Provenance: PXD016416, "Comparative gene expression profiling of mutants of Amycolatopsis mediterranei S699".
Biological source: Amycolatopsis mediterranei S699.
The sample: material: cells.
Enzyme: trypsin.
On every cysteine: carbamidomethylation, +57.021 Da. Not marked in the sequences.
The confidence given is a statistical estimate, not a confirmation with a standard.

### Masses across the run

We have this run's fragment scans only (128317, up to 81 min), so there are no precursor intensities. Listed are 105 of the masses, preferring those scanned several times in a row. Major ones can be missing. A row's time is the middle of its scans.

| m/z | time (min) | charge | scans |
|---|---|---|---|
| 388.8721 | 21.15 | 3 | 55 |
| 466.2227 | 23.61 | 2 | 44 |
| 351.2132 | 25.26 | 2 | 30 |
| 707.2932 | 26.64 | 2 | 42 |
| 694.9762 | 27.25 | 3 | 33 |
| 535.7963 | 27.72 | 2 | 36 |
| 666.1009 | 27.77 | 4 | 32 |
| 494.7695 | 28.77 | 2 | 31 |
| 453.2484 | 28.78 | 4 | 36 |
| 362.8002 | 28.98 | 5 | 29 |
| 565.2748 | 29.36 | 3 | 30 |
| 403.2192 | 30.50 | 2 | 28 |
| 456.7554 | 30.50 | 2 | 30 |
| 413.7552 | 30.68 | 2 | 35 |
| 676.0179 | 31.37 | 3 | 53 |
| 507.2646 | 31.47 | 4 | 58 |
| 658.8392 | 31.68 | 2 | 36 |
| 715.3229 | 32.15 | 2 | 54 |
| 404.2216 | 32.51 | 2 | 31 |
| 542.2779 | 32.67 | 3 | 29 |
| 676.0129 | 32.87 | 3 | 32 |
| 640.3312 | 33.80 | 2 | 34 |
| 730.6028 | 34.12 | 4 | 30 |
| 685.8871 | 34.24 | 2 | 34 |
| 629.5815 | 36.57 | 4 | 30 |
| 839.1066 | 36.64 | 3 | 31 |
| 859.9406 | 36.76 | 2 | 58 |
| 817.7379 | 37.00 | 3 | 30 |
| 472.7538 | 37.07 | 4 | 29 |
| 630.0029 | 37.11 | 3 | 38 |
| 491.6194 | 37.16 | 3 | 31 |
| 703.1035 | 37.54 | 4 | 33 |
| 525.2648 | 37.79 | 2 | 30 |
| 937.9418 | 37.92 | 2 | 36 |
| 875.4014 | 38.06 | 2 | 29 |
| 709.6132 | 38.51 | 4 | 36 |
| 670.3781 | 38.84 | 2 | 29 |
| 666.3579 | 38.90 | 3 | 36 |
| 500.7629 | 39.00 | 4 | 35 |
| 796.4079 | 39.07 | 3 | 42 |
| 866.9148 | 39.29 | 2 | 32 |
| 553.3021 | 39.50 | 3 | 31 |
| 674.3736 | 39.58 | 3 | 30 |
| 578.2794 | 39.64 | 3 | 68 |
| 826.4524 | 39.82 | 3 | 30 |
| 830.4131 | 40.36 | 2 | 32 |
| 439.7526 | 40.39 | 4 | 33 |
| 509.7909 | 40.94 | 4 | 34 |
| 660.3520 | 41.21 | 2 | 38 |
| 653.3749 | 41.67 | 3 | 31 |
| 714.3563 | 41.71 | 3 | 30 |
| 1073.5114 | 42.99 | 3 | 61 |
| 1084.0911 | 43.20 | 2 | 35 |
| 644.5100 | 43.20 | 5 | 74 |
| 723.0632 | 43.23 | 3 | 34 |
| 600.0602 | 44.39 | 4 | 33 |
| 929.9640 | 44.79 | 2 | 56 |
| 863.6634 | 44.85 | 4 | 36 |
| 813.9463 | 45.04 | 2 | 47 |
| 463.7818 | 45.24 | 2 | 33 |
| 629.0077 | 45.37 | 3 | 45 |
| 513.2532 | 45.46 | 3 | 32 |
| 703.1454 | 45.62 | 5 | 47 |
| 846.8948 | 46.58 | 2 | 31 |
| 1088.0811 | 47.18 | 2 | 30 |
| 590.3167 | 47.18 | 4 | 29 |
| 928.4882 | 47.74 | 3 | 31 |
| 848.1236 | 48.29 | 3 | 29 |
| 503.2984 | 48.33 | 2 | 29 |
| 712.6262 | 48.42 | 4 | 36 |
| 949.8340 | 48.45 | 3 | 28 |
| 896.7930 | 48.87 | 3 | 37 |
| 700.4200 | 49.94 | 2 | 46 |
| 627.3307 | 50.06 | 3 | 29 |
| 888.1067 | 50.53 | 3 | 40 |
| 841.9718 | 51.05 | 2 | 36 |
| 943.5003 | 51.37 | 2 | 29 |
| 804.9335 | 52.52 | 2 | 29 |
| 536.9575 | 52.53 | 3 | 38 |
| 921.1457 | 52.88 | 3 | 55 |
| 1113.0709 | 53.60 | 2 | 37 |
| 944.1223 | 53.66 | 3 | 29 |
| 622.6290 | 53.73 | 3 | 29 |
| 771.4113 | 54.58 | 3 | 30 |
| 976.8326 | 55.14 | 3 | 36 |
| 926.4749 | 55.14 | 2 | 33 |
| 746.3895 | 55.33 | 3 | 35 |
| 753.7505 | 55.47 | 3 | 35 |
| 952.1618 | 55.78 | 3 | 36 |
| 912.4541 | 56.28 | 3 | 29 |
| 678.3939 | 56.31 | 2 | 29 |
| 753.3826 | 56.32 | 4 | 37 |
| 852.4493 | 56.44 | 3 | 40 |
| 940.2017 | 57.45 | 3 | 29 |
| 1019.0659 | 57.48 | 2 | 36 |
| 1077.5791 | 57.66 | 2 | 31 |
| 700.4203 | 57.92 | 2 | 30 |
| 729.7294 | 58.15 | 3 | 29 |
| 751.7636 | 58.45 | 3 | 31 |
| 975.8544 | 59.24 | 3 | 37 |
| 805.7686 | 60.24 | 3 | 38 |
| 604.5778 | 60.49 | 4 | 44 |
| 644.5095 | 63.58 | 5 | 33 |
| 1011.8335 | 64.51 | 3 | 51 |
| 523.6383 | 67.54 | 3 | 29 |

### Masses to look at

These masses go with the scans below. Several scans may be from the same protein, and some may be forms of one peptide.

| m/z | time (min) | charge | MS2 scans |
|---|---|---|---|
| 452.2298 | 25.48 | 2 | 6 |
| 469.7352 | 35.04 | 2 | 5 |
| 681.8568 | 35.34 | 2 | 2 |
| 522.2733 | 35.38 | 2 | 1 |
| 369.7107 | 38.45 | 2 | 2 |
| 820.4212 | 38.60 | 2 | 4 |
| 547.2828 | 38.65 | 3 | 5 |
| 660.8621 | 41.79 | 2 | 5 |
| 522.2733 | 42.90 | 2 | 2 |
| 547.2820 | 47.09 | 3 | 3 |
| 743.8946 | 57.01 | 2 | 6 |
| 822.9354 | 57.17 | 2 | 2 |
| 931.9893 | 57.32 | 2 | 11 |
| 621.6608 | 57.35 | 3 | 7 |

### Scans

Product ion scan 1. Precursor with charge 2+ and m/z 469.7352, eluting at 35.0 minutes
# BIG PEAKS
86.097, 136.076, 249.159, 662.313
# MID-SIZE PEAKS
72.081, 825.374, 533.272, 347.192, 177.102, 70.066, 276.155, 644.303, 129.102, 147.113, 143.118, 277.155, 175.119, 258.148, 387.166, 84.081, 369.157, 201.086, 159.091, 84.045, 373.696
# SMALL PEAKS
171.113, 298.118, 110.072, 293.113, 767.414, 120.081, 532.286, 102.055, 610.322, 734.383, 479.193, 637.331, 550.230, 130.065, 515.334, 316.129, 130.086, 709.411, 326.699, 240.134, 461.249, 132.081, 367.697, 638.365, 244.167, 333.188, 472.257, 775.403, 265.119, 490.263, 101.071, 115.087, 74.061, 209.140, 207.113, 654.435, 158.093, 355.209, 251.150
Top hit: LYEWAEK
Certainty: 0.99
Next best: none in contention
Source protein: Phosphoserine aminotransferase (serC, A0A9R0P6B8)
Peak identities: y1 = 147.113, y2 = 276.155, y3 = 347.192, y4 = 533.272, y5 = 662.313, y6 = 825.374, b2 = 277.155, y1-H2O = 129.102, y1-NH3 = 130.086, y2-H2O = 258.148, y5-H2O = 644.303, a2 = 249.159, AE internal = 201.086, YE-CO internal = 265.119, YE internal = 293.113, EW-H2O internal = 298.118, EW internal = 316.129, EWA-H2O internal = 369.157, EWA internal = 387.166, YEW internal = 479.193, YEWA internal = 550.230, E-H2O immonium = 84.045, K-NH3 immonium = 84.081, L/I immonium = 86.097, E immonium = 102.055, Y immonium = 136.076, W immonium = 159.091

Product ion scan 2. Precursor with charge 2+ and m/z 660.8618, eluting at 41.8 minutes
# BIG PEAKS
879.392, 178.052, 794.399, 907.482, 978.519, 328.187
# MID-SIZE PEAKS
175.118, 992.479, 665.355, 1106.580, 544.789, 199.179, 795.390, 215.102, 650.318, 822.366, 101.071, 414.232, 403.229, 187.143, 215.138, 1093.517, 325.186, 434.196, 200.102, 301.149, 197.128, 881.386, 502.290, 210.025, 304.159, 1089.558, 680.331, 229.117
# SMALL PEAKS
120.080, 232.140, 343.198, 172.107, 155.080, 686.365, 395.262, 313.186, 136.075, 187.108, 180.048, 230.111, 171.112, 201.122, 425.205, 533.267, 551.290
Top hit: LTQAIEYVVER
Certainty: 0.99
Next best: none in contention
Source protein: Phosphoserine aminotransferase (serC, A0A9R0P6B8)
Peak identities: y1 = 175.118, y2 = 304.159, y3 = 403.229, y4 = 502.290, y5 = 665.355, y6 = 794.399, y7 = 907.482, y8 = 978.519, y9 = 1106.580, b2 = 215.138, b3 = 343.198, b4 = 414.232, y9-NH3 = 1089.558, y9-H2O^2+ = 544.789, b2-H2O = 197.128, b3-H2O = 325.186, a2 = 187.143, QA-CO internal = 172.107, QA internal = 200.102, VE-CO internal = 201.122, VE internal = 229.117, TQ internal = 230.111, TQA internal = 301.149, QAI internal = 313.186, Q immonium = 101.071, Y immonium = 136.075
Further peaks fit a co-eluting peptide: VDLIGGDQAFER, 2+, precursor 660.33. Ions: b2 = 215.102, b3 = 328.187, y5 = 650.318, y7 = 822.366, y8 = 879.392, y9 = 992.479

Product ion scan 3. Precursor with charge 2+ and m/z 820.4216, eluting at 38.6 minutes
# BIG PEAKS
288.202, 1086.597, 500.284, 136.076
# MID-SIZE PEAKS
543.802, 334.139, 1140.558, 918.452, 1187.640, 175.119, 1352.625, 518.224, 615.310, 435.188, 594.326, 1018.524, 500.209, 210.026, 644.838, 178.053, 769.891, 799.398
Top hit: TSYTTPFVKDPDLR
Certainty: 0.99
Next best: none in contention
Source protein: Phosphoserine aminotransferase (serC, A0A9R0P6B8)
Peak identities: y1 = 175.119, y2 = 288.202, y4 = 500.284, y5 = 615.310, y9 = 1086.597, y9^2+ = 543.802, y10 = 1187.640, y10^2+ = 594.326, y11^2+ = 644.838, y13^2+ = 769.891, b10 = 1140.558, b12 = 1352.625, b3-H2O = 334.139, b4-H2O = 435.188, Y immonium = 136.076

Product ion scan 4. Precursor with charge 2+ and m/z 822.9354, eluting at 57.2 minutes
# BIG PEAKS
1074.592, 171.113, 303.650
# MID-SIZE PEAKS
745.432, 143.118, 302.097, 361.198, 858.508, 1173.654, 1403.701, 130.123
Top hit: AVADDVSELSALLWR
Certainty: 0.99
Next best: none in contention
Source protein: SalK (RAM_06760, A0A9R0NSK2)
Peak identities: y2 = 361.198, y6 = 745.432, y7 = 858.508, y9 = 1074.592, y10 = 1173.654, y12 = 1403.701, b2 = 171.113, a2 = 143.118, ADD internal = 302.097

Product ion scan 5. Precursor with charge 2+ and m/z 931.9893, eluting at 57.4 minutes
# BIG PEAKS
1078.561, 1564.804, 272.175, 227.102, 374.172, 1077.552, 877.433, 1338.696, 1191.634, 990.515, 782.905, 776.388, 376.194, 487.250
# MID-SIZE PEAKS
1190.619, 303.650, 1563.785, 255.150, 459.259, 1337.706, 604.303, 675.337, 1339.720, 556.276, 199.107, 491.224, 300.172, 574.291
Top hit: WIPEFLSLTTALDNSR
Certainty: 0.99
Next best: none in contention
Source protein: Phosphoserine aminotransferase (serC, A0A9R0P6B8)
Peak identities: y3 = 376.194, y4 = 491.224, y5 = 604.303, y6 = 675.337, y7 = 776.388, y8 = 877.433, y9 = 990.515, y10 = 1077.552, y11 = 1190.619, y12 = 1337.706, y14 = 1563.785, b2 = 300.172, y9-NH3^2+ = 487.250, a2 = 272.175, PE-CO internal = 199.107, PE internal = 227.102, PEF internal = 374.172

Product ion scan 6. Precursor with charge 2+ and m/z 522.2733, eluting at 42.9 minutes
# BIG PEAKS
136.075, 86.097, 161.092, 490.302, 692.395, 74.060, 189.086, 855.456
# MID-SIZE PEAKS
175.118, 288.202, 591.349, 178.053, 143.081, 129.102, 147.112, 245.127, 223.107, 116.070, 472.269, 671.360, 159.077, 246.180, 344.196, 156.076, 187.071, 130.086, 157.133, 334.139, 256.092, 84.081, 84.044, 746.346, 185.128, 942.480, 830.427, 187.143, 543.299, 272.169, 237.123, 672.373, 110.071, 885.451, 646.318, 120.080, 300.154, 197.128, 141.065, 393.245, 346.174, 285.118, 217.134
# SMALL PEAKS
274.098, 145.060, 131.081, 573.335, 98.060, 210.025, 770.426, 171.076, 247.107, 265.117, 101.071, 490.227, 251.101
Top hit: TSYTTPFVK
Certainty: 0.99
Next best: none in contention
Source protein: Phosphoserine aminotransferase (serC, A0A9R0P6B8)
Peak identities: y1 = 147.112, y2 = 246.180, y3 = 393.245, y4 = 490.302, y5 = 591.349, y6 = 692.395, y7 = 855.456, y8 = 942.480, b2 = 189.086, y1-H2O = 129.102, y1-NH3 = 130.086, y5-H2O = 573.335, b2-H2O = 171.076, b3-H2O = 334.139, a1 = 74.060, a2 = 161.092, PF-CO internal = 217.134, SY-CO internal = 223.107, YT-CO internal = 237.123, PF internal = 245.127, YT-H2O internal = 247.107, SY internal = 251.101, YT internal = 265.117, TTP internal = 300.154, PFV internal = 344.196, TPF internal = 346.174, K-NH3 immonium = 84.081, F immonium = 120.080, Y immonium = 136.075

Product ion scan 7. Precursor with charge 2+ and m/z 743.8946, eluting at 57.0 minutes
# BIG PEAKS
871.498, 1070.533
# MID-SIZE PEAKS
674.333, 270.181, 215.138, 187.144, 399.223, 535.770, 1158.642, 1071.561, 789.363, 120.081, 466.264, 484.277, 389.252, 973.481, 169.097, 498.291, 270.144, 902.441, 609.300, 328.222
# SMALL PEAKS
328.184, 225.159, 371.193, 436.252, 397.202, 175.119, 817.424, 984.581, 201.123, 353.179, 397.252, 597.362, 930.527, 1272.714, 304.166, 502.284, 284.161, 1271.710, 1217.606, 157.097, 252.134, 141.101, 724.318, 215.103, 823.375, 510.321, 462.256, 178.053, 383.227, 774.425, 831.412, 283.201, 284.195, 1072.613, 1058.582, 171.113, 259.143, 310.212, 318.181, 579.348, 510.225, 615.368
Top hit: VGLFPAIDPDDVTK
Certainty: 0.99
Next best: none in contention
Source protein: Phosphoserine aminotransferase (serC, A0A9R0P6B8)
Peak identities: y4 = 462.256, y6 = 674.333, y7 = 789.363, y8 = 902.441, y9 = 973.481, y10 = 1070.533, y10^2+ = 535.770, y11 = 1217.606, y11^2+ = 609.300, b2 = 157.097, b3 = 270.181, GLF internal = 318.181, F immonium = 120.081
Further peaks fit a co-eluting peptide: TLLSSIPGAAVTSIR, 2+, precursor 743.44. Ions: y1 = 175.119, b2 = 215.138, b3 = 328.222, b5 = 502.284, b6 = 615.368, y9 = 871.498, y10 = 984.581, y12 = 1158.642

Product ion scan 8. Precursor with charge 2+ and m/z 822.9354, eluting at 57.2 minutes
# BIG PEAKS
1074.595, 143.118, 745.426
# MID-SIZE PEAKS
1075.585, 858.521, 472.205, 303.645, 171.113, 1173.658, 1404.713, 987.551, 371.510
The same precursor as scan 4 and at about the same time. Shared peaks include that scan's b2, y6, y7, y9 and y10.
Top hit: AVADDVSELSALLWR
Certainty: 0.90
Next best: none in contention
Source protein: SalK (RAM_06760, A0A9R0NSK2)
Peak identities: y6 = 745.426, y7 = 858.521, y8 = 987.551, y9 = 1074.595, y10 = 1173.658, b2 = 171.113, b5 = 472.205, a2 = 143.118

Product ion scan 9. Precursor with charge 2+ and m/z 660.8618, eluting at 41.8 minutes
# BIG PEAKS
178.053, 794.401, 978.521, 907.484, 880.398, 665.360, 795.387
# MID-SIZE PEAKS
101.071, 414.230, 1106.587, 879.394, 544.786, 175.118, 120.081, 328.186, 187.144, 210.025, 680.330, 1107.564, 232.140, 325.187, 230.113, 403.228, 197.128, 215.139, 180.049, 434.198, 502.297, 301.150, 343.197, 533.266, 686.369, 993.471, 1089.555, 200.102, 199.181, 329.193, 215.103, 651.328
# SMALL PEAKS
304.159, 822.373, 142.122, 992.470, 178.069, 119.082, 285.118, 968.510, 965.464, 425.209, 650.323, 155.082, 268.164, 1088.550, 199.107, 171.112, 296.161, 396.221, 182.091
Same precursor as scan 2 and at about the same time. The peaks in common include scan 2's y2, y3, y4, y5, y6, y7, y8 and y9.
Top hit: LTQAIEYVVER
Certainty: 0.99
Next best: none in contention
Source protein: Phosphoserine aminotransferase (serC, A0A9R0P6B8)
Peak identities: y1 = 175.118, y2 = 304.159, y3 = 403.228, y4 = 502.297, y5 = 665.360, y6 = 794.401, y7 = 907.484, y8 = 978.521, y9 = 1106.587, b2 = 215.139, b3 = 343.197, b4 = 414.230, y9-NH3 = 1089.555, y9-H2O^2+ = 544.786, b2-H2O = 197.128, b3-H2O = 325.187, b4-H2O = 396.221, a2 = 187.144, QA internal = 200.102, TQ internal = 230.113, TQA internal = 301.150, Q immonium = 101.071
Further peaks fit a co-eluting peptide: VDLIGGDQAFER, 2+, precursor 660.33. Ions: b2 = 215.103, b3 = 328.186, y5 = 650.323, y7 = 822.373, y8 = 879.394, y9 = 992.470

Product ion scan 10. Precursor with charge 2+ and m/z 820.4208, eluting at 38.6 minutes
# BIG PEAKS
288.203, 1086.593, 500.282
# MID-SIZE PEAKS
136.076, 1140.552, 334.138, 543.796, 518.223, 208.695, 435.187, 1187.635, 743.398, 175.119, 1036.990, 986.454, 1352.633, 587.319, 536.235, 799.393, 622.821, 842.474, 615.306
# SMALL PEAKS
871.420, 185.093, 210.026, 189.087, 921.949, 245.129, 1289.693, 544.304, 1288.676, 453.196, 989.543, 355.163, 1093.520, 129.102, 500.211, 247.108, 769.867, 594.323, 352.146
Same precursor as scan 3 and at about the same time. Shared peaks include that scan's y1, y2, y4, y5, y9, y9^2+, y10 and y10^2+.
Top hit: TSYTTPFVKDPDLR
Certainty: 0.99
Next best: none in contention
Source protein: Phosphoserine aminotransferase (serC, A0A9R0P6B8)
Peak identities: y1 = 175.119, y2 = 288.203, y4 = 500.282, y5 = 615.306, y6 = 743.398, y7 = 842.474, y8 = 989.543, y9 = 1086.593, y9^2+ = 543.796, y10 = 1187.635, y10^2+ = 594.323, y11 = 1288.676, b2 = 189.087, b3 = 352.146, b4 = 453.196, b10 = 1140.552, b12 = 1352.633, b3-H2O = 334.138, b4-H2O = 435.187, b5-H2O = 536.235, PF internal = 245.129, PFVKD internal = 587.319, Y immonium = 136.076

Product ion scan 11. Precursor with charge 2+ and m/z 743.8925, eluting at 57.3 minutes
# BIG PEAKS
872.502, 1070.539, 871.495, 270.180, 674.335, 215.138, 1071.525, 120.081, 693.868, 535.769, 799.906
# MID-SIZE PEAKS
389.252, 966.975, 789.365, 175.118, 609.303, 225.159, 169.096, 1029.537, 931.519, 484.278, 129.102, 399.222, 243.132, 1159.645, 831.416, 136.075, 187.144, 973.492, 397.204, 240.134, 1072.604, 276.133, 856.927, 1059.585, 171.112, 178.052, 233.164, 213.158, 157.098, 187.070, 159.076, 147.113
The same precursor as scan 7 and at about the same time. Shared peaks include that scan's b2, b3, y6, y7, y9, y10, y10^2+ and y11^2+.
Top hit: VGLFPAIDPDDVTK
Certainty: 0.99
Next best: none in contention
Source protein: Phosphoserine aminotransferase (serC, A0A9R0P6B8)
Peak identities: y1 = 147.113, y6 = 674.335, y7 = 789.365, y9 = 973.492, y10 = 1070.539, y10^2+ = 535.769, y11^2+ = 609.303, b2 = 157.098, b3 = 270.180, a2 = 129.102, F immonium = 120.081

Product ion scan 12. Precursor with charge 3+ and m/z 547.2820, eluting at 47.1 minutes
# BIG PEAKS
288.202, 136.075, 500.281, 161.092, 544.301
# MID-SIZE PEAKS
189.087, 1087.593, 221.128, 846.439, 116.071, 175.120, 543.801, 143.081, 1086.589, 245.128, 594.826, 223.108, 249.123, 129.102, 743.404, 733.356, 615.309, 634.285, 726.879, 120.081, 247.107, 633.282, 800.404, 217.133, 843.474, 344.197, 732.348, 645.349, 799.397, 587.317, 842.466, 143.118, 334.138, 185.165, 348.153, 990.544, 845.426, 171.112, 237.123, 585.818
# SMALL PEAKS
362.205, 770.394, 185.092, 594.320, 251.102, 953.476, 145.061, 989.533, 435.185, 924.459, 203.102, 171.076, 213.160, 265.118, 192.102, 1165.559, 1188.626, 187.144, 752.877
Same neutral mass as scan 10, in a different charge state, but 9 min later. Recurring here: that scan's y4, y5, y6, y7, y8, y9, y9^2+ and y10^2+.
Top hit: TSYTTPFVKDPDLR
Certainty: 0.99
Next best: none in contention
Source protein: Phosphoserine aminotransferase (serC, A0A9R0P6B8)
Peak identities: y1 = 175.120, y2 = 288.202, y4 = 500.281, y5 = 615.309, y6 = 743.404, y7 = 842.466, y8 = 989.533, y9 = 1086.589, y9^2+ = 543.801, y10^2+ = 594.320, b2 = 189.087, b13^2+ = 733.356, y10-NH3^2+ = 585.818, b2-H2O = 171.076, b3-H2O = 334.138, b4-H2O = 435.185, b6-H2O = 633.282, a2 = 161.092, TT-H2O internal = 185.092, TT internal = 203.102, PF-CO internal = 217.133, SY-CO internal = 223.108, YT-CO internal = 237.123, PF internal = 245.128, YT-H2O internal = 247.107, SY internal = 251.102, YT internal = 265.118, PFV internal = 344.197, PFVKD internal = 587.317, F immonium = 120.081, Y immonium = 136.075

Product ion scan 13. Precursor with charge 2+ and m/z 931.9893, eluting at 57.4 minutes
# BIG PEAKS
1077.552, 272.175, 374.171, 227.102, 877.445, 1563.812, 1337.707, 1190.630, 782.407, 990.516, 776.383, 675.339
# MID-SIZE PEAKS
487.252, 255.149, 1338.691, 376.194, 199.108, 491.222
The same precursor as scan 5 and at about the same time. Shared peaks include that scan's y6, y7, y8, y9, y10, y11, y12 and y14.
Top hit: WIPEFLSLTTALDNSR
Certainty: 0.99
Next best: none in contention
Source protein: Phosphoserine aminotransferase (serC, A0A9R0P6B8)
Peak identities: y3 = 376.194, y4 = 491.222, y6 = 675.339, y7 = 776.383, y8 = 877.445, y9 = 990.516, y10 = 1077.552, y11 = 1190.630, y12 = 1337.707, y14 = 1563.812, y14^2+ = 782.407, y9-NH3^2+ = 487.252, a2 = 272.175, PE-CO internal = 199.108, PE internal = 227.102, PEF internal = 374.171

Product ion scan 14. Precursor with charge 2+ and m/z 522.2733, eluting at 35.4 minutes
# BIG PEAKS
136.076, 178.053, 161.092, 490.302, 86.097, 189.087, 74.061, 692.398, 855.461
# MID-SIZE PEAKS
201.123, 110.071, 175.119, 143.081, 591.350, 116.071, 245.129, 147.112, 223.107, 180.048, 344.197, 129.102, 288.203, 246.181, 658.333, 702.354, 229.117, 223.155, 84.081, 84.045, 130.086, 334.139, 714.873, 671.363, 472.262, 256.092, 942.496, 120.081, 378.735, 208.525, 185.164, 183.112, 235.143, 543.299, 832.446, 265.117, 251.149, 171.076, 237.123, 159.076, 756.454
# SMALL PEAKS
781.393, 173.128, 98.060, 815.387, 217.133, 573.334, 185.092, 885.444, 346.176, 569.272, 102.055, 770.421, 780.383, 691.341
Same precursor as scan 6, but 8 min earlier. The peaks in common include that scan's b2, y1, y2, y4, y5, y6, y7 and y8.
Top hit: TSYTTPFVK
Certainty: 0.99
Next best: none in contention
Source protein: Phosphoserine aminotransferase (serC, A0A9R0P6B8)
Peak identities: y1 = 147.112, y2 = 246.181, y4 = 490.302, y5 = 591.350, y6 = 692.398, y7 = 855.461, y8 = 942.496, b2 = 189.087, y1-H2O = 129.102, y1-NH3 = 130.086, y5-H2O = 573.334, b2-H2O = 171.076, b3-H2O = 334.139, a1 = 74.061, a2 = 161.092, PF-CO internal = 217.133, YT-CO internal = 237.123, PF internal = 245.129, YT internal = 265.117, PFV internal = 344.197, TPF internal = 346.176, K-NH3 immonium = 84.081, F immonium = 120.081, Y immonium = 136.076

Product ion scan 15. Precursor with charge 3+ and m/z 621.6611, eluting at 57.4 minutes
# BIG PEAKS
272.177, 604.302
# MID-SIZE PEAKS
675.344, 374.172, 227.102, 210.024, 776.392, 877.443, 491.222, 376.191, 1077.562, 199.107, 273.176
The same neutral mass as scan 5, at another charge and at about the same time. The peaks in common include that scan's y3, y4, y5, y6, y7, y8 and y10.
Top hit: WIPEFLSLTTALDNSR
Certainty: 0.90
Next best: none in contention
Source protein: Phosphoserine aminotransferase (serC, A0A9R0P6B8)
Peak identities: y3 = 376.191, y4 = 491.222, y5 = 604.302, y6 = 675.344, y7 = 776.392, y8 = 877.443, y10 = 1077.562, a2 = 272.177, PE-CO internal = 199.107, PE internal = 227.102, PEF internal = 374.172

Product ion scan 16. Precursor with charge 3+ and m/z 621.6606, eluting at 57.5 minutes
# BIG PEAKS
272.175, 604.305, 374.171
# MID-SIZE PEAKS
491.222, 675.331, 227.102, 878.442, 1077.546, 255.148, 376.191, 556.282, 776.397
Same precursor as scan 15 and at about the same time. The peaks in common include scan 15's y3, y4, y5, y6, y7 and y10.
Top hit: WIPEFLSLTTALDNSR
Certainty: 0.90
Next best: none in contention
Source protein: Phosphoserine aminotransferase (serC, A0A9R0P6B8)
Peak identities: y3 = 376.191, y4 = 491.222, y5 = 604.305, y6 = 675.331, y7 = 776.397, y10 = 1077.546, a2 = 272.175, PE internal = 227.102, PEF internal = 374.171

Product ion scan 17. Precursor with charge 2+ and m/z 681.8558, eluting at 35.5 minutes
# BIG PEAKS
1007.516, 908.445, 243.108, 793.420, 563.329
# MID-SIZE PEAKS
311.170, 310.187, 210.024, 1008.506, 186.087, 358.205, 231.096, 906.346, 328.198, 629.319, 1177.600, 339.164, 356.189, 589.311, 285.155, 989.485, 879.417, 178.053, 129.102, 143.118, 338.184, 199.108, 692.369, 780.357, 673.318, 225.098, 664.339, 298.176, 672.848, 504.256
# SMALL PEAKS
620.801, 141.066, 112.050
Top hit: ANGIVDTEPYRK
Certainty: 0.99
Next best: none in contention
Source protein: Phosphoserine aminotransferase (serC, A0A9R0P6B8)
Peak identities: y4 = 563.329, y5 = 692.369, y6 = 793.420, y7 = 908.445, y8 = 1007.516, y8^2+ = 504.256, y10^2+ = 589.311, b2 = 186.087, b3 = 243.108, b4 = 356.189, y1-H2O = 129.102, b3-H2O = 225.098, b4-H2O = 338.184, b4-NH3 = 339.164, b9-H2O = 879.417, a4 = 328.198, precursor-H2O^2+ = 672.848, TE internal = 231.096, NGI internal = 285.155

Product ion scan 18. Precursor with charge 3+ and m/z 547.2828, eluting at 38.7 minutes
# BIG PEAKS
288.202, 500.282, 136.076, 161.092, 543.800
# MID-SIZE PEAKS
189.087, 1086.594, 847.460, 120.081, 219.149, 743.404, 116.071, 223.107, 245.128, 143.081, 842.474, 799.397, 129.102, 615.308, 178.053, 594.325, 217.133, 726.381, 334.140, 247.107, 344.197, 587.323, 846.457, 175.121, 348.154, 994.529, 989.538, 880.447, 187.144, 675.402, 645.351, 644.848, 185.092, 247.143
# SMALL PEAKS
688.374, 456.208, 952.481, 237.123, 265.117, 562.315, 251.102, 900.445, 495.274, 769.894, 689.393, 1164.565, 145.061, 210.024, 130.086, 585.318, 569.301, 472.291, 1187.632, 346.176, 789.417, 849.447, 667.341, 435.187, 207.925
Same neutral mass as scan 10, in a different charge state and at about the same time. The peaks in common include scan 10's y5, y6, y7, y8, y9, y9^2+, y10 and y10^2+.
Top hit: TSYTTPFVKDPDLR
Certainty: 0.99
Next best: none in contention
Source protein: Phosphoserine aminotransferase (serC, A0A9R0P6B8)
Peak identities: y1 = 175.121, y2 = 288.202, y4 = 500.282, y5 = 615.308, y6 = 743.404, y7 = 842.474, y8 = 989.538, y8^2+ = 495.274, y9 = 1086.594, y9^2+ = 543.800, y10 = 1187.632, y10^2+ = 594.325, y11^2+ = 644.848, y12^2+ = 726.381, y13^2+ = 769.894, b2 = 189.087, y10-H2O^2+ = 585.318, b3-H2O = 334.140, b4-H2O = 435.187, a2 = 161.092, PF-CO internal = 217.133, FV-CO internal = 219.149, SY-CO internal = 223.107, YT-CO internal = 237.123, PF internal = 245.128, YT-H2O internal = 247.107, FV internal = 247.143, SY internal = 251.102, YT internal = 265.117, PFV internal = 344.197, TPF internal = 346.176, KDPD internal = 456.208, PFVK internal = 472.291, PFVKD internal = 587.323, F immonium = 120.081, Y immonium = 136.076, y11^2+ 13C = 645.351

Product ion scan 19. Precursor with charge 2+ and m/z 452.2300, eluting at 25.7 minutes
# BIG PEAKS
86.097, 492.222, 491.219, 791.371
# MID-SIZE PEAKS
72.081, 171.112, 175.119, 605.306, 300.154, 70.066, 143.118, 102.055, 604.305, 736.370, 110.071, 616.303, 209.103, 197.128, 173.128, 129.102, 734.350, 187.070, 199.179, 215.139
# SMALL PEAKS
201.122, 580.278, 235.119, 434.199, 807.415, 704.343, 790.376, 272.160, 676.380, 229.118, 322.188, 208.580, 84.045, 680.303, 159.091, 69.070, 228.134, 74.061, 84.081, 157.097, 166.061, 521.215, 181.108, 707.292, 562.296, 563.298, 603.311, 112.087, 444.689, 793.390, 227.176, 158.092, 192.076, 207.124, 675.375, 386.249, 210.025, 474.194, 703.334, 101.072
Top hit: IGEIGGSDR
Certainty: 0.99
Next best: none in contention
Source protein: Phosphoserine aminotransferase (serC, A0A9R0P6B8)
Peak identities: y1 = 175.119, y4 = 434.199, y5 = 491.219, y6 = 604.305, b2 = 171.112, b3 = 300.154, y1-NH3 = 158.092, y5-NH3 = 474.194, a2 = 143.118, a3 = 272.160, GE internal = 187.070, IGG internal = 228.134, E-H2O immonium = 84.045, L/I immonium = 86.097, E immonium = 102.055, R-NH3 immonium = 112.087

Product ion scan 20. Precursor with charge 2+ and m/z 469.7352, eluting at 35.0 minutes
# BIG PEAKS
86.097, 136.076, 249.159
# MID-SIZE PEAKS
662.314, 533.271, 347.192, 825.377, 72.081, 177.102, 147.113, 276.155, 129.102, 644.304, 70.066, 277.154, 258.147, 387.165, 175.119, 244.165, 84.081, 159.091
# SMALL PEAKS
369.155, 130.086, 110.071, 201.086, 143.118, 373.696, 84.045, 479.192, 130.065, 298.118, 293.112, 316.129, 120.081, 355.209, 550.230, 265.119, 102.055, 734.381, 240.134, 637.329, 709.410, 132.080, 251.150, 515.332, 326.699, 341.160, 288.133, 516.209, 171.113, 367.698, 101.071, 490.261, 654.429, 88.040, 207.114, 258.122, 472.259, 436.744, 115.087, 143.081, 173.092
Same precursor as scan 1 and at about the same time. The peaks in common include that scan's b2, y1, y2, y3, y4, y5 and y6.
Top hit: LYEWAEK
Certainty: 0.99
Next best: none in contention
Source protein: Phosphoserine aminotransferase (serC, A0A9R0P6B8)
Peak identities: y1 = 147.113, y2 = 276.155, y3 = 347.192, y4 = 533.271, y5 = 662.314, y6 = 825.377, b2 = 277.154, y1-H2O = 129.102, y1-NH3 = 130.086, y2-H2O = 258.147, y5-H2O = 644.304, a2 = 249.159, AE-CO internal = 173.092, AE internal = 201.086, WA internal = 258.122, YE-CO internal = 265.119, EW-CO internal = 288.133, YE internal = 293.112, EW-H2O internal = 298.118, EW internal = 316.129, EWA-H2O internal = 369.155, EWA internal = 387.165, YEW internal = 479.192, EWAE internal = 516.209, YEWA internal = 550.230, E-H2O immonium = 84.045, K-NH3 immonium = 84.081, L/I immonium = 86.097, E immonium = 102.055, Y immonium = 136.076, W immonium = 159.091

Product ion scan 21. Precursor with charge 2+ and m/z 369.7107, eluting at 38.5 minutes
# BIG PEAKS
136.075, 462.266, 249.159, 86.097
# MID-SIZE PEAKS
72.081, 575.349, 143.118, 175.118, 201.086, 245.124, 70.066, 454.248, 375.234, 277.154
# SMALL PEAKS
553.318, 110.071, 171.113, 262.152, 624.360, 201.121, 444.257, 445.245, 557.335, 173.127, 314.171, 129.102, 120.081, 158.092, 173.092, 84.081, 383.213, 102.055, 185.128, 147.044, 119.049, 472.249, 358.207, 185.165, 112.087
Top hit: unknown

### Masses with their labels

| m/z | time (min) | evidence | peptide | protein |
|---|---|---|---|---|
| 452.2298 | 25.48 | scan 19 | IGEIGGSDR | serC |
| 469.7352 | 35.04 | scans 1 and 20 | LYEWAEK | serC |
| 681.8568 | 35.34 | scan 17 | ANGIVDTEPYRK | serC |
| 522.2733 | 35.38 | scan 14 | TSYTTPFVK | serC |
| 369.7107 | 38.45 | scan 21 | unassigned | - |
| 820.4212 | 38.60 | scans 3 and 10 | TSYTTPFVKDPDLR | serC |
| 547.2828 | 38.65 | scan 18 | TSYTTPFVKDPDLR | serC |
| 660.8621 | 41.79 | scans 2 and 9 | LTQAIEYVVER | serC |
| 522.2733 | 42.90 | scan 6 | TSYTTPFVK | serC |
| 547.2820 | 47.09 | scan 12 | TSYTTPFVKDPDLR | serC |
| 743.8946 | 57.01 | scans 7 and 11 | VGLFPAIDPDDVTK | serC |
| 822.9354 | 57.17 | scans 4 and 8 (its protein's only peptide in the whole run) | AVADDVSELSALLWR | SalK (A0A9R0NSK2) (rests on one peptide) |
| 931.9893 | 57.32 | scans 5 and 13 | WIPEFLSLTTALDNSR | serC |
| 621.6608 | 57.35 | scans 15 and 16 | WIPEFLSLTTALDNSR | serC |

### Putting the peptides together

- Scans 1, 2, 3, 5, 6, 7, 9, 10, 11, 12, 13, 14, 15, 16, 17, 18, 19 and 20: 8 peptides of Phosphoserine aminotransferase (serC, A0A9R0P6B8). These scans cover residues 218-242, 285-305, 329-340 and 348-372 of its 374 residues.